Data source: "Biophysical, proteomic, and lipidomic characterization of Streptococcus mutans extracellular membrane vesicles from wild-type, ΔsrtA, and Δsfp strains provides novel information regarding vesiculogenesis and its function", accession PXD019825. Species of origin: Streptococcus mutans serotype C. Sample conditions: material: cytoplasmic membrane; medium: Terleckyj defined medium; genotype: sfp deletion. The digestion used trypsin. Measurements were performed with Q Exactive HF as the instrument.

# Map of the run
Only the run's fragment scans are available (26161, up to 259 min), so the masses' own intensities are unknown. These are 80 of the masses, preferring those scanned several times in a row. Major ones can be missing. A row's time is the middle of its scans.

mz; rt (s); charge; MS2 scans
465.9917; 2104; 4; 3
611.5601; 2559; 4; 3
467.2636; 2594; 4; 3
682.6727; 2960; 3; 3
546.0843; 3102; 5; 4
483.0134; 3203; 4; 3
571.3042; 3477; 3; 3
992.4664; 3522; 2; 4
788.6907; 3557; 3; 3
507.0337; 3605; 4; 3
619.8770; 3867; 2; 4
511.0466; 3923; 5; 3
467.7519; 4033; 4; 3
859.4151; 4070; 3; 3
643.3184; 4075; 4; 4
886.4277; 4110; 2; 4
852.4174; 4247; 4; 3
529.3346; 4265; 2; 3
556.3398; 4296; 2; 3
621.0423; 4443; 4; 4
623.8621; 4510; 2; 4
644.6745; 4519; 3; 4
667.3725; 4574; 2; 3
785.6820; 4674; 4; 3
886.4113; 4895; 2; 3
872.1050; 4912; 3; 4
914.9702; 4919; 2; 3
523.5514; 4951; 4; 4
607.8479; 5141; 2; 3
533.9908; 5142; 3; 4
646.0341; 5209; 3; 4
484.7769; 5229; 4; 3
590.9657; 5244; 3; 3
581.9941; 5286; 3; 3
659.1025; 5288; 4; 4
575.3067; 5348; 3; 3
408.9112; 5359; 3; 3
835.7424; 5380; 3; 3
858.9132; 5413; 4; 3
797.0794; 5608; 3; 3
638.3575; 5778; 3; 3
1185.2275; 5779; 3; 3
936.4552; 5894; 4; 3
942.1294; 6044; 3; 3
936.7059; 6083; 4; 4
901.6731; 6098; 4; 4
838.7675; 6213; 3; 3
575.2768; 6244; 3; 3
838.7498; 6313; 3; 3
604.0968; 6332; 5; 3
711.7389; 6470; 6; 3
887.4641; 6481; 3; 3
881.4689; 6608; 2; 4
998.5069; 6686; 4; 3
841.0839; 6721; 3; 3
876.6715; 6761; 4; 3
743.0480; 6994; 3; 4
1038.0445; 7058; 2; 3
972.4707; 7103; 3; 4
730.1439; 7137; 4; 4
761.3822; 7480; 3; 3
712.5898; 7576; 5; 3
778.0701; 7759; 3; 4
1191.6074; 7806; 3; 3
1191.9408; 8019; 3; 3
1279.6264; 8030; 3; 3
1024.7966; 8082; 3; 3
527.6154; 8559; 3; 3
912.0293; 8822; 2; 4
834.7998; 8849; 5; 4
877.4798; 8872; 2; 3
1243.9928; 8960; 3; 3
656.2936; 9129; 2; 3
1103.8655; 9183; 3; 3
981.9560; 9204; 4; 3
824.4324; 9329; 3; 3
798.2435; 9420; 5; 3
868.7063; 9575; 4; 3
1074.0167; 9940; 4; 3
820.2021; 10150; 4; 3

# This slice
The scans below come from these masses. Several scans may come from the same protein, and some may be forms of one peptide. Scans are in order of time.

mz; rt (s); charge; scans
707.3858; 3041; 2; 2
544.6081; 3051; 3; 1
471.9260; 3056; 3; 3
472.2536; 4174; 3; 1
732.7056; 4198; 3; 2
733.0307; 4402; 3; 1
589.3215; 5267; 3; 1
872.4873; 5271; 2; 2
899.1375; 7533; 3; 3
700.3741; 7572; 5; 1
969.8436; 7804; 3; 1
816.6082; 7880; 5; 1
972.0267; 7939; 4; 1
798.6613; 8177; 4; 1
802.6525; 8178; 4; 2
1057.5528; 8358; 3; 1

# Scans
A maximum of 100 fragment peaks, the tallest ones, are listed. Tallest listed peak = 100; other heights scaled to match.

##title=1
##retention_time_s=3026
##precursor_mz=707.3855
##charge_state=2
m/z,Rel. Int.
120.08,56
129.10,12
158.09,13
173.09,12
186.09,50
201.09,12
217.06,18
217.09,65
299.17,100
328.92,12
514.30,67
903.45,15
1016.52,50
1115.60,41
Sequences that fit:
#1 NAIVFAFHPAAQK (90%)
Assigned peaks: imm. F = 120.08 | y1-H2O+ = 129.10 | a2+ = 158.09 | b2+ = 186.09 | b3+ = 299.17 | y5+ = 514.30 | y9+ = 1016.52 | y10+ = 1115.60

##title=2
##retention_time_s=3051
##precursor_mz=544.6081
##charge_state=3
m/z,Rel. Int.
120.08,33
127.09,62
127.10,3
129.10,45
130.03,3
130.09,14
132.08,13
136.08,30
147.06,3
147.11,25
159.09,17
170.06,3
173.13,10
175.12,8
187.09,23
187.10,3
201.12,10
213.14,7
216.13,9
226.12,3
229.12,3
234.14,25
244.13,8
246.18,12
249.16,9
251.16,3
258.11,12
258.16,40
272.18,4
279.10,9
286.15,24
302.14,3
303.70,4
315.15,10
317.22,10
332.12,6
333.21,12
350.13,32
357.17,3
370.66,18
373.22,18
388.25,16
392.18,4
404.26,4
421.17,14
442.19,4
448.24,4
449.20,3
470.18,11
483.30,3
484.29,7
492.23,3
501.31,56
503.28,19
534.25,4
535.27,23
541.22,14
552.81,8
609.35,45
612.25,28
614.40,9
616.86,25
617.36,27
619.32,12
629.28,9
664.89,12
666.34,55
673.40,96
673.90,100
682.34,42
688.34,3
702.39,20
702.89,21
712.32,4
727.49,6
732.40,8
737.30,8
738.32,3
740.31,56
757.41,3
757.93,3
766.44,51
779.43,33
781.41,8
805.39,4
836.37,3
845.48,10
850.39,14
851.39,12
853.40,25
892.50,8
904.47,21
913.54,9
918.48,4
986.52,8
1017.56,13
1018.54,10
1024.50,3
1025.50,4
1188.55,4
Sequences that fit:
#1 C[Propionamide]SAHAAQILYDAAVK (70%)
#2 other (30%)
Assigned peaks: y1-H2O+ = 129.10 | y1-NH3+ = 130.09 | imm. Y = 136.08 | a1+ = 147.06 | y1+ = 147.11 | y2+ = 246.18 | y3+ = 317.22 | int. YDA = 350.13 | b7++ = 370.66 | y4+ = 388.25 | int. LYD = 392.18 | a4+ = 442.19 | b4+ = 470.18 | y5+ = 503.28 | b5+ = 541.22 | b6+ = 612.25 | y6+ = 666.34 | a7+ = 712.32 | b7+ = 740.31 | y7+ = 779.43 | b8-NH3+ = 836.37 | b8+ = 853.40

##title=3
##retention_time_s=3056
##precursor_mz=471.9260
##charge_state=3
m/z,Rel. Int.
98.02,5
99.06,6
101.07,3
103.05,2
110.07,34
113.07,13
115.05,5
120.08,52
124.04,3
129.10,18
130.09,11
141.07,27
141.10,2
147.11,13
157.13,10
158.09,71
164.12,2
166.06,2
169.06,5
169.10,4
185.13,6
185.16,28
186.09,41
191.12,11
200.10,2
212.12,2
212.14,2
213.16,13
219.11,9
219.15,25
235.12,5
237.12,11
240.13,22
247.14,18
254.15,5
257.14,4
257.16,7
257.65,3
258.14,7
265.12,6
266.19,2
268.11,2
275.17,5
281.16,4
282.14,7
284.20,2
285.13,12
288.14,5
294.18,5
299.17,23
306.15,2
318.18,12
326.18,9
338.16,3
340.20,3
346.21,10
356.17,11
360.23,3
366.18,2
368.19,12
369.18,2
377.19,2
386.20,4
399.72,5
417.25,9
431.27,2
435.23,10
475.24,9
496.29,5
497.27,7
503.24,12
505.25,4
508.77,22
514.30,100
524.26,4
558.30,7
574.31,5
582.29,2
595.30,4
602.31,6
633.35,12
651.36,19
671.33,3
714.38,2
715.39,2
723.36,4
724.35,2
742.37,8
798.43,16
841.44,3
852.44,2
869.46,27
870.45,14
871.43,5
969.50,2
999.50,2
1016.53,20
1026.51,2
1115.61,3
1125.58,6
Same neutral mass as scan 1, in a different charge state. The peaks in common include scan 1's b2+, b3+, y5+, y9+ and y10+.
Sequences that fit:
#1 NAIVFAFHPAAQK (99%)
Assigned peaks: imm. Q = 101.07 | imm. H = 110.07 | imm. F = 120.08 | y1-H2O+ = 129.10 | y1-NH3+ = 130.09 | int. PA-CO = 141.10 | y1+ = 147.11 | int. AI-CO = 157.13 | a2+ = 158.09 | b2-NH3+ = 169.06 | int. PA = 169.10 | int. AI = 185.13 | int. IV-CO = 185.16 | b2+ = 186.09 | int. FA-CO = 191.12 | int. AQ = 200.10 | int. IV = 213.16 | int. FA = 219.11 | int. VF-CO = 219.15 | int. HP = 235.12 | int. PAA = 240.13 | int. VF = 247.14 | int. FH-CO = 257.14 | y2-H2O+ = 257.16 | y5++ = 257.65 | y2-NH3+ = 258.14 | y2+ = 275.17 | b3-H2O+ = 281.16 | b3-NH3+ = 282.14 | int. AIV = 284.20 | int. FH = 285.13 | b3+ = 299.17 | int. HPA = 306.15 | int. VFA = 318.18 | y6++ = 326.18 | y3+ = 346.21 | int. AFH = 356.17 | int. IVF = 360.23 | int. FAF = 366.18 | int. PAAQ = 368.19 | int. HPAA = 377.19 | y7++ = 399.72 | y4+ = 417.25 | int. AIVF = 431.27 | y8++ = 435.23 | y5-NH3+ = 497.27 | int. FAFH = 503.24 | y9++ = 508.77 | y5+ = 514.30 | y10++ = 558.30 | y6+ = 651.36 | y7+ = 798.43 | y8-NH3+ = 852.44 | y8+ = 869.46 | y9-NH3+ = 999.50 | y9+ = 1016.53 | y10+ = 1115.61

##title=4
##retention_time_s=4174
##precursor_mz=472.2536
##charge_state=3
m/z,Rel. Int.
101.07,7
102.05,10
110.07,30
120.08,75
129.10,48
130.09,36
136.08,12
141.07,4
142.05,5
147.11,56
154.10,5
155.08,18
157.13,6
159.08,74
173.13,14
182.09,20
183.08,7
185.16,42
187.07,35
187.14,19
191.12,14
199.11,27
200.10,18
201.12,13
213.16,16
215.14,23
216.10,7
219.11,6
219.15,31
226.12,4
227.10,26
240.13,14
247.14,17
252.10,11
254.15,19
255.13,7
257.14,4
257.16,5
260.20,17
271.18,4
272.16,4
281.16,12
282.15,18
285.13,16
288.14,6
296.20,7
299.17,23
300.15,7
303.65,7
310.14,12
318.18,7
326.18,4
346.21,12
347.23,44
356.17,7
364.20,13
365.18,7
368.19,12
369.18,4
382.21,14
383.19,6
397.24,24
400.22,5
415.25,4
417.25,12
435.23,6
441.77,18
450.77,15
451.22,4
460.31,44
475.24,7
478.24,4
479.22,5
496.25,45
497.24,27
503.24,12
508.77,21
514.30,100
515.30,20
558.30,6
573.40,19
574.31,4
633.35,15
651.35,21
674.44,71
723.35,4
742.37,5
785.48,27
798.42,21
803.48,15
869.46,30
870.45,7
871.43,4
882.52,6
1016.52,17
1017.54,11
Against scan 1, the neutral mass is about 0.98 Da heavier. Recurring here: scan 1's y5+ and y9+. Moved by the same mass: scan 1's b2+ to 187.07, b3+ to 300.15.
Sequences that fit:
#1 N[Deamidated]AIVFAFHPAAQK (98%)
Assigned peaks: imm. Q = 101.07 | imm. H = 110.07 | imm. F = 120.08 | y1-H2O+ = 129.10 | y1-NH3+ = 130.09 | y1+ = 147.11 | a2+ = 159.08 | b2+ = 187.07 | int. PAA = 240.13 | y2-H2O+ = 257.16 | a3+ = 272.16 | b3-H2O+ = 282.15 | b3+ = 300.15 | int. VFA = 318.18 | y6++ = 326.18 | y3+ = 346.21 | int. AFH = 356.17 | int. PAAQ = 368.19 | y4-NH3+ = 400.22 | y4+ = 417.25 | y8++ = 435.23 | b8++ = 451.22 | int. FAFH = 503.24 | y9++ = 508.77 | y5+ = 514.30 | y10++ = 558.30 | y6+ = 651.35 | y7+ = 798.42 | y8+ = 869.46 | y9+ = 1016.52

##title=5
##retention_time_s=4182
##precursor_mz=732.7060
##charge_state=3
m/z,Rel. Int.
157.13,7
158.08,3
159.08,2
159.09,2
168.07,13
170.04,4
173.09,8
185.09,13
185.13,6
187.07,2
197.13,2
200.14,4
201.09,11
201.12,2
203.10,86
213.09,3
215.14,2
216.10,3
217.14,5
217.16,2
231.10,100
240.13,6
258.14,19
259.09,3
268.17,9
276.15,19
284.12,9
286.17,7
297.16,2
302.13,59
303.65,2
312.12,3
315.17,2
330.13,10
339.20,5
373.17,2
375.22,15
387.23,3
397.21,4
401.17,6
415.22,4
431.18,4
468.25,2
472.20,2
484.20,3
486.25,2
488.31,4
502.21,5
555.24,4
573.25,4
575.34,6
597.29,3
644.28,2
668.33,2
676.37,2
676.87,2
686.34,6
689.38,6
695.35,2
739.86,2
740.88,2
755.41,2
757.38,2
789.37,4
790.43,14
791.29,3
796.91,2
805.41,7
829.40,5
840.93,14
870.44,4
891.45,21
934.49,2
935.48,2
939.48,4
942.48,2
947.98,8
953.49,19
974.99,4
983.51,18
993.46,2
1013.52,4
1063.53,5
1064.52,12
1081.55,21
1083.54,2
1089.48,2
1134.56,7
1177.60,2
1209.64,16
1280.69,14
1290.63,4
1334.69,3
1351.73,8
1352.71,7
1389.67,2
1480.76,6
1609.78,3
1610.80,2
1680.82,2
Sequences that fit:
#1 TEALTAEEAAKQYTNSLVEK (99%)
Assigned peaks: int. AL-CO = 157.13 | int. TA = 173.09 | int. AL = 185.13 | int. LT-H2O = 197.13 | int. AK = 200.14 | int. EA = 201.09 | int. SL = 201.12 | a2+ = 203.10 | b2-H2O+ = 213.09 | int. LT = 215.14 | int. TN = 216.10 | b2+ = 231.10 | y2-H2O+ = 258.14 | int. EE = 259.09 | int. ALT-H2O = 268.17 | y2+ = 276.15 | b3-H2O+ = 284.12 | int. ALT = 286.17 | b3+ = 302.13 | int. AEE-H2O = 312.12 | int. NSL = 315.17 | int. AEE = 330.13 | y3+ = 375.22 | b4-H2O+ = 397.21 | int. AEEA = 401.17 | b4+ = 415.22 | int. TAEE = 431.18 | y8-H2O++ = 468.25 | y4+ = 488.31 | y5+ = 575.34 | y12++ = 676.37 | y12++ M+1 = 676.87 | y6+ = 689.38 | y13++ = 740.88 | y7+ = 790.43 | y14++ = 805.41 | y15++ = 840.93 | y16++ = 891.45 | y8-H2O+ = 935.48 | y17-NH3++ = 939.48 | y17++ = 947.98 | y8+ = 953.49 | y18-NH3++ = 974.99 | y18++ = 983.51 | y9-H2O+ = 1063.53 | y9-NH3+ = 1064.52 | y9+ = 1081.55 | y10+ = 1209.64 | y11+ = 1280.69 | y12-NH3+ = 1334.69 | y12+ = 1351.73 | b13-NH3+ = 1389.67 | y13+ = 1480.76 | y15+ = 1680.82

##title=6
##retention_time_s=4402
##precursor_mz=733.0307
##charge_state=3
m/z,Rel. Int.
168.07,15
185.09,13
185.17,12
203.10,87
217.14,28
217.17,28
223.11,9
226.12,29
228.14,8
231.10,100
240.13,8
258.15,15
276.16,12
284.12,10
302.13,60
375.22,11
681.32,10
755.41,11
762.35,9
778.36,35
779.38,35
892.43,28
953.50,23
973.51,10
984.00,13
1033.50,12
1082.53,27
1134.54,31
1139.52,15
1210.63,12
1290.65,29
Against scan 5, the neutral mass is about 0.97 Da heavier. Shared peaks include scan 5's b2+, b3+, y2+, y3+ and y8+. Shifted by that mass, divided by the ion's charge: scan 5's y9+ to 1082.53, y10+ to 1210.63, y18++ to 984.00.
Sequences that fit:
#1 TEALTAEEAAKQ[Deamidated]YTNSLVEK (80%)
#2 TEALTAEEAAKQYTN[Deamidated]SLVEK (5%)
Assigned peaks, assuming the first: a2+ = 203.10 | b2+ = 231.10 | y2-H2O+ = 258.15 | y2+ = 276.16 | b3-H2O+ = 284.12 | b3+ = 302.13 | y3+ = 375.22 | y8+ = 953.50 | y18++ = 984.00 | y9+ = 1082.53 | y10+ = 1210.63

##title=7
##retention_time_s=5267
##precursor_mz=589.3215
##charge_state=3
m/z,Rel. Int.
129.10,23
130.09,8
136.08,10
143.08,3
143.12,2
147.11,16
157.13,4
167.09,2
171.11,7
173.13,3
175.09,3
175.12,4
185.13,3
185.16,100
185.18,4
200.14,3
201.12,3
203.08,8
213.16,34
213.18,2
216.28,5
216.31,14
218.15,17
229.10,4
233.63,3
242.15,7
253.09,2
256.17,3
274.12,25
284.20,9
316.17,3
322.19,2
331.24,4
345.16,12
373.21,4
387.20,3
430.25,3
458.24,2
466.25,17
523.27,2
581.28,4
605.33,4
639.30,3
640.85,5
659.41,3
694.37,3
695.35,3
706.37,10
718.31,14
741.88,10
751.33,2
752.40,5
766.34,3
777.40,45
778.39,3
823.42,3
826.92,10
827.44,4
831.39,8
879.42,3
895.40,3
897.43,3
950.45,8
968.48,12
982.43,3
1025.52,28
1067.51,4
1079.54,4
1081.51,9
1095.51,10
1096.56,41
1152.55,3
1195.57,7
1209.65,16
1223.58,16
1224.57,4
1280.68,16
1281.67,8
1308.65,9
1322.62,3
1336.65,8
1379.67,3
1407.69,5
Sequences that fit:
#1 IVAAMALAGSEASLQLAK, carrying a sodium ion in place of a proton (+21.982 Da) at an undetermined site (90%)
Assigned peaks: y1-H2O+ = 129.10 | y1-NH3+ = 130.09 | int. AA = 143.08 | int. VA-CO = 143.12 | y1+ = 147.11 | int. AL-CO = 157.13 | int. VA = 171.11 | int. AM-CO = 175.09 | int. AL = 185.13 | a2+ = 185.16 | y2-H2O+ = 200.14 | y2-NH3+ = 201.12 | int. AM = 203.08 | b2+ = 213.16 | y2+ = 218.15 | int. LQ = 242.15 | int. ALA = 256.17 | int. AAM = 274.12 | b3+ = 284.20 | int. MAL = 316.17 | y3+ = 331.24 | int. AAMA = 345.16 | int. AMAL = 387.20 | y12++ = 605.33 | y13++ = 640.85 | y6+ = 659.41 | y14++ = 706.37 | y15++ = 741.88 | y16++ = 777.40 | y17++ = 826.92 | y10+ = 1025.52 | y11-NH3+ = 1079.54 | y11+ = 1096.56 | y12+ = 1209.65 | y13+ = 1280.68

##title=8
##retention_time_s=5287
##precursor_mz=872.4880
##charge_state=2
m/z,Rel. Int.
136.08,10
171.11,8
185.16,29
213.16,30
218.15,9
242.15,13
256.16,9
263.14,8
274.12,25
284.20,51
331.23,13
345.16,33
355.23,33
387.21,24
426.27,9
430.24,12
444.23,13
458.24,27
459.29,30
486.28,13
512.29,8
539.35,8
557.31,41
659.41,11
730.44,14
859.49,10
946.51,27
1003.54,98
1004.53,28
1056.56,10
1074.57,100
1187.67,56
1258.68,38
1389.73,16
Relative to scan 7, the neutral mass is about 21.98 Da lighter. Shared peaks include scan 7's b2+, b3+, y2+, y3+ and y6+. Shifted by that mass: scan 7's y10+ to 1003.54, y11+ to 1074.57, y12+ to 1187.67, y13+ to 1258.68.
Sequences that fit:
#1 IVAAMALAGSEASLQLAK (99%)
Assigned peaks: int. VA = 171.11 | a2+ = 185.16 | b2+ = 213.16 | y2+ = 218.15 | int. LQ = 242.15 | int. ALA = 256.16 | int. AAM = 274.12 | b3+ = 284.20 | y3+ = 331.23 | int. AAMA = 345.16 | b4+ = 355.23 | int. LQLA = 426.27 | y4+ = 459.29 | b5+ = 486.28 | b6+ = 557.31 | y6+ = 659.41 | y7+ = 730.44 | y8+ = 859.49 | y9+ = 946.51 | y10+ = 1003.54 | y11-H2O+ = 1056.56 | y11+ = 1074.57 | y12+ = 1187.67 | y13+ = 1258.68 | y14+ = 1389.73

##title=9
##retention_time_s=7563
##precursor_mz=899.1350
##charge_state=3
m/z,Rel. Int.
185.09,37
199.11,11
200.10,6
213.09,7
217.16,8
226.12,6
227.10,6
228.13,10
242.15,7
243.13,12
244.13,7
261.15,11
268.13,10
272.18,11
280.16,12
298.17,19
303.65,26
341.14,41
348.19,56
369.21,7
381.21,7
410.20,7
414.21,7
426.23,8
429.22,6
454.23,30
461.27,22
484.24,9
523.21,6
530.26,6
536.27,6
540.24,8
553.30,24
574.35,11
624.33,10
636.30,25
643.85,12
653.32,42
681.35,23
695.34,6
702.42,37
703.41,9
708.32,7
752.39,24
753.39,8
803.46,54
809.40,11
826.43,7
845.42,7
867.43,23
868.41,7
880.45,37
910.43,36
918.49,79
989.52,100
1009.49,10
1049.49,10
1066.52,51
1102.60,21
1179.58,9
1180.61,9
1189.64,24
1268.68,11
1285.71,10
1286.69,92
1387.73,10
Sequences that fit:
#1 AGAPENIVQWIETPSIAN[Deamidated]TGALISNK (99%)
Assigned peaks: int. PS = 185.09 | int. TP = 199.11 | b3+ = 200.10 | int. GAP = 226.12 | int. PE = 227.10 | int. NI = 228.13 | int. GAL = 242.15 | int. IE = 243.13 | y2-NH3+ = 244.13 | y2+ = 261.15 | int. PSI-H2O = 280.16 | int. PSI = 298.17 | int. PEN = 341.14 | y3+ = 348.19 | int. PSIA = 369.21 | int. VQW = 414.21 | int. PENI = 454.23 | y4+ = 461.27 | int. PSIAN[Deamidated] = 484.24 | b6-NH3+ = 523.21 | b6+ = 540.24 | int. PENIV = 553.30 | y5+ = 574.35 | b7-NH3+ = 636.30 | y13++ = 643.85 | b7+ = 653.32 | int. PENIVQ = 681.35 | y7+ = 702.42 | b8+ = 752.39 | y8+ = 803.46 | b9+ = 880.45 | y9+ = 918.49 | y10+ = 989.52 | b10-NH3+ = 1049.49 | b10+ = 1066.52 | y11+ = 1102.60 | y12+ = 1189.64 | y13-H2O+ = 1268.68 | y13+ = 1286.69 | y14+ = 1387.73

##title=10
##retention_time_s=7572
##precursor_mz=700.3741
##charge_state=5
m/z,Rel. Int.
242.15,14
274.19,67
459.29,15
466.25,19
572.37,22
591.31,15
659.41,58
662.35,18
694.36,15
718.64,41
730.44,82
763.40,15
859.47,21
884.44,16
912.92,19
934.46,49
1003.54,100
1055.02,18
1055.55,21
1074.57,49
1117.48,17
Compared with scan 8, the neutral mass is about 1753.87 Da heavier. Shared peaks include scan 8's y4+, y6+, y7+, y10+ and y11+.
Sequences that fit:
#1 AEKVYATYTQEQVDKIVAAMALAGSEASLQLAK (90%)
Assigned peaks: y4+ = 459.29 | y5+ = 572.37 | b5+ = 591.31 | y6+ = 659.41 | b6+ = 662.35 | y7+ = 730.44 | b7+ = 763.40 | y8+ = 859.47 | b16++ = 934.46 | y10+ = 1003.54 | b19++ = 1055.02 | y11+ = 1074.57

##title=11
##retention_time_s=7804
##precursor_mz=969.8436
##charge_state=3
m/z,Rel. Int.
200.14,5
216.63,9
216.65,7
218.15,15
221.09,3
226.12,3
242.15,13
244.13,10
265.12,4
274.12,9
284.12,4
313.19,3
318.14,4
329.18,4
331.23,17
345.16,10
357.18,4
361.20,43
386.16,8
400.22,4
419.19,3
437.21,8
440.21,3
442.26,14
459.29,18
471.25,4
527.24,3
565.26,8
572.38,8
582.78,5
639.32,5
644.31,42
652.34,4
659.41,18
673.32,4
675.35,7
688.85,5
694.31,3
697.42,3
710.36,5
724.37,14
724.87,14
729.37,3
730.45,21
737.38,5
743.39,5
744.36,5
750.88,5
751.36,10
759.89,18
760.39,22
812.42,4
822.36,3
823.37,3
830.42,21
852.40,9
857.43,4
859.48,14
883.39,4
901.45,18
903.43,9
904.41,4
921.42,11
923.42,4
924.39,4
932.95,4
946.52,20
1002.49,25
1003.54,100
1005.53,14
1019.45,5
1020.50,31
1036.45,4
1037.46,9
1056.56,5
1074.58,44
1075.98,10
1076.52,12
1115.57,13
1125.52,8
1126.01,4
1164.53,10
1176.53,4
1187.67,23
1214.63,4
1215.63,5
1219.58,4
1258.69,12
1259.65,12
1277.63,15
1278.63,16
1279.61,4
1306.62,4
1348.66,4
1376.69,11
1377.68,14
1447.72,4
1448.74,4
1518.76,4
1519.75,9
Against scan 10, the neutral mass is about 590.33 Da lighter. Recurring here: scan 10's y4+, y5+, y6+, y7+, y8+, y10+ and y11+.
Sequences that fit:
#1 ATYTQEQVDKIVAAMALAGSEASLQLAK (99%)
Assigned peaks: y2-H2O+ = 200.14 | y2+ = 218.15 | int. LQ = 242.15 | int. DK = 244.13 | int. TY = 265.12 | int. AAM = 274.12 | int. QLA = 313.19 | b3-H2O+ = 318.14 | y3+ = 331.23 | int. AAMA = 345.16 | int. EQV = 357.18 | int. QEQ = 386.16 | int. ASLQ = 400.22 | b4-H2O+ = 419.19 | b4+ = 437.21 | y4-NH3+ = 442.26 | y4+ = 459.29 | b5+ = 565.26 | y5+ = 572.38 | b10++ = 582.78 | b11++ = 639.32 | y6+ = 659.41 | b12++ = 688.85 | b6+ = 694.31 | b13++ = 724.37 | b13++ M+1 = 724.87 | y7+ = 730.45 | b14-H2O++ = 750.88 | b14++ = 759.89 | b14++ M+1 = 760.39 | b7+ = 822.36 | y8+ = 859.48 | b8-H2O+ = 903.43 | b8-NH3+ = 904.41 | b8+ = 921.42 | y9+ = 946.52 | y10+ = 1003.54 | b9-NH3+ = 1019.45 | b9+ = 1036.45 | y11-H2O+ = 1056.56 | y11+ = 1074.58 | y12+ = 1187.67 | y13+ = 1258.69 | b11+ = 1277.63 | b11+ M+1 = 1278.63 | b12+ = 1376.69 | b13+ = 1447.72 | b14+ = 1518.76

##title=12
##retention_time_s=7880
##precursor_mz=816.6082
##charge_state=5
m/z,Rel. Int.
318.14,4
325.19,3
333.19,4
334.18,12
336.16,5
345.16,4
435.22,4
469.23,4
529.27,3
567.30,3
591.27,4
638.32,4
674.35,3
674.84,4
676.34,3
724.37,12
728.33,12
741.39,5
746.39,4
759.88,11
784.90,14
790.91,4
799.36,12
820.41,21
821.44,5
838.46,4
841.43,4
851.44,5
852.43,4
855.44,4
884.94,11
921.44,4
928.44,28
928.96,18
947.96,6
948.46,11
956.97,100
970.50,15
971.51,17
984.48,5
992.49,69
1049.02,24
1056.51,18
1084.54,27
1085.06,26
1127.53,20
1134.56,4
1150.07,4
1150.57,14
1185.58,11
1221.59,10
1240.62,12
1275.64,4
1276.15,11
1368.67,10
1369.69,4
Sequences that fit:
#1 VYATYTQEQVDKIVAAMALAGSEASLQLAKEAHEETGR (90%)
Assigned peaks: int. YAT-H2O = 318.14 | y3+ = 333.19 | b3+ = 334.18 | int. YAT = 336.16 | int. AAMA = 345.16 | b4+ = 435.22 | y5+ = 591.27 | y18+++ = 638.32 | y12-NH3++ = 676.34 | y6+ = 728.33 | y13++ = 741.39 | y14++ = 784.90 | y7+ = 799.36 | y15++ = 820.41 | b15++ = 855.44 | y16++ = 884.94 | y17++ = 928.44 | b17-NH3++ = 947.96 | y18-NH3++ = 948.46 | y18++ = 956.97 | y19++ = 992.49 | y20++ = 1049.02 | y9+ = 1056.51 | y21++ = 1084.54 | y10+ = 1127.53 | y22++ = 1150.07 | y23++ = 1185.58 | y11+ = 1240.62 | y12+ = 1368.67

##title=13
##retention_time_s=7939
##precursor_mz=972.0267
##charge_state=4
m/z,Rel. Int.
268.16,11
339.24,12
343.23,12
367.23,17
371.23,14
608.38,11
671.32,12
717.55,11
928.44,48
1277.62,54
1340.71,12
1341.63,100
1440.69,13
Sequences that fit:
#1 TVGIIGEDKVAGSIEIAAPLGVLAGIVPTTNPTSTTM[Oxidation]FK (60%)
#2 other (40%)
Assigned peaks: int. PLG = 268.16 | a4+ = 343.23 | int. PLGV = 367.23 | b4+ = 371.23 | y12++ = 671.32 | y8+ = 928.44 | y12-CH4SO+ = 1277.62 | y12+ = 1341.63 | y13+ = 1440.69

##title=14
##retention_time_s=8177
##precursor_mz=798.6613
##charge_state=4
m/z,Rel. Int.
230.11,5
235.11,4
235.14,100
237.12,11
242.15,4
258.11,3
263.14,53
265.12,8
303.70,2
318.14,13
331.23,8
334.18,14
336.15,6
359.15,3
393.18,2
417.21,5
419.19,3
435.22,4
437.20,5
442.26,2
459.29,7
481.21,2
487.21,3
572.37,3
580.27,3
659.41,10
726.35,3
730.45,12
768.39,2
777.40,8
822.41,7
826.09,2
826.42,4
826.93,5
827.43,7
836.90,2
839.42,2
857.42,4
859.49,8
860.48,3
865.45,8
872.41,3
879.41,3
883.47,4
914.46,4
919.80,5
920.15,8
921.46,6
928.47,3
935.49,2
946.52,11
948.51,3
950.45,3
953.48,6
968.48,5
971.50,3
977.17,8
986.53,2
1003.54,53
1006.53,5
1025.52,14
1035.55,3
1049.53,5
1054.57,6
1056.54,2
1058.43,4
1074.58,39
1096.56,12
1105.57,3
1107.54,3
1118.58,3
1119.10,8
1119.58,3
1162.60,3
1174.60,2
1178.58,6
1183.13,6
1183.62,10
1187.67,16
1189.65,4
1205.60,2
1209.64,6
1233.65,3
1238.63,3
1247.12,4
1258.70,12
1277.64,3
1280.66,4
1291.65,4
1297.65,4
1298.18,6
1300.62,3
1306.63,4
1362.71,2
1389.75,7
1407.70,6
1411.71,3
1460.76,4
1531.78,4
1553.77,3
Sequences that fit: no confident match

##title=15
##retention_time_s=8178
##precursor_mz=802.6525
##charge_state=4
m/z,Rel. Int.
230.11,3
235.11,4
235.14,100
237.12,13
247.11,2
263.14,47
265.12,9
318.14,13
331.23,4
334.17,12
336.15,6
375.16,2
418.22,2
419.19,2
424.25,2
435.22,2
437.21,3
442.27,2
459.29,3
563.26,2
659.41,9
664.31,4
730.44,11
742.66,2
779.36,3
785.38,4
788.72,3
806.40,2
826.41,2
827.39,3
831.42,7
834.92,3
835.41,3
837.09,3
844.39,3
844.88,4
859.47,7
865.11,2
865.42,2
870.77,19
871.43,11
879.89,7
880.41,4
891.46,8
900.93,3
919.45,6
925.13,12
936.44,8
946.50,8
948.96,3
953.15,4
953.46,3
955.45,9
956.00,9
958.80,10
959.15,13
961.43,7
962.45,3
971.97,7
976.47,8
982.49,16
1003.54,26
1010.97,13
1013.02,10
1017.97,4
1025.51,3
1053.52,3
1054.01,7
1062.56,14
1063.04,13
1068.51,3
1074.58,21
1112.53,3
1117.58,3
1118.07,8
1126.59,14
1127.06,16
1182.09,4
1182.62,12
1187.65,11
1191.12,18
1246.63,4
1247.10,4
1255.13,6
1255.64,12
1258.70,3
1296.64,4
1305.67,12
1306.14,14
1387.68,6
Sequences that fit: unknown

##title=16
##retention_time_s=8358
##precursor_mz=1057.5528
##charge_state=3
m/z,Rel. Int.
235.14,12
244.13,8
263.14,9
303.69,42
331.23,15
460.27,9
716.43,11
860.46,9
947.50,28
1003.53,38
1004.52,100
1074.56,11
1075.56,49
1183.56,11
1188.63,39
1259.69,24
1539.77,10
Sequences that fit:
#1 VYATYTQEQVDKIVAAMALAGSEASLQ[Deamidated]LAK (90%)
Assigned peaks: a2+ = 235.14 | b2+ = 263.14 | y3+ = 331.23 | y4+ = 460.27 | y8+ = 860.46 | y9+ = 947.50 | y10+ = 1004.52 | y11+ = 1075.56 | b10+ = 1183.56 | y12+ = 1188.63 | y13+ = 1259.69 | b13+ = 1539.77

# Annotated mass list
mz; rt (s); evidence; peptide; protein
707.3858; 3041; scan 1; NAIVFAFHPAAQK; adhE
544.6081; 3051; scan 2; C[Propionamide]SAHAAQILYDAAVK (uncertain); adhE, if the peptide is right
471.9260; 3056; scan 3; NAIVFAFHPAAQK; adhE
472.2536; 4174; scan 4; N[Deamidated]AIVFAFHPAAQK; adhE
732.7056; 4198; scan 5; TEALTAEEAAKQYTNSLVEK; adhE
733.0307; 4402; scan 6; TEALTAEEAAKQ[Deamidated]YTNSLVEK (site uncertain); adhE
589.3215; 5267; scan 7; IVAAMALAGSEASLQLAK and a sodium ion in place of a proton (+21.982 Da), position not fixed by the fragments; adhE
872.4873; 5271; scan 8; IVAAMALAGSEASLQLAK; adhE
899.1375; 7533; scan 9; AGAPENIVQWIETPSIAN[Deamidated]TGALISNK; a variant or close relative of adhE
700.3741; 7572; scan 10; AEKVYATYTQEQVDKIVAAMALAGSEASLQLAK; adhE
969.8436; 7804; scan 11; ATYTQEQVDKIVAAMALAGSEASLQLAK; adhE
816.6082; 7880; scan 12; VYATYTQEQVDKIVAAMALAGSEASLQLAKEAHEETGR; adhE
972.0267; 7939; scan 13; TVGIIGEDKVAGSIEIAAPLGVLAGIVPTTNPTSTTM[Oxidation]FK (uncertain); adhE, if the peptide is right
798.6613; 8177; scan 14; unknown; -
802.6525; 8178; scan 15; unknown; -
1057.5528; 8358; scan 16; VYATYTQEQVDKIVAAMALAGSEASLQ[Deamidated]LAK; adhE

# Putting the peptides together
- Scans 1, 3, 4, 5, 6, 7, 8, 9, 10, 11, 12 and 16: 8 peptides of Aldehyde-alcohol dehydrogenase (adhE, A0AAX1K2M4) or of its close relatives. Scans 2 and 13 may belong here too.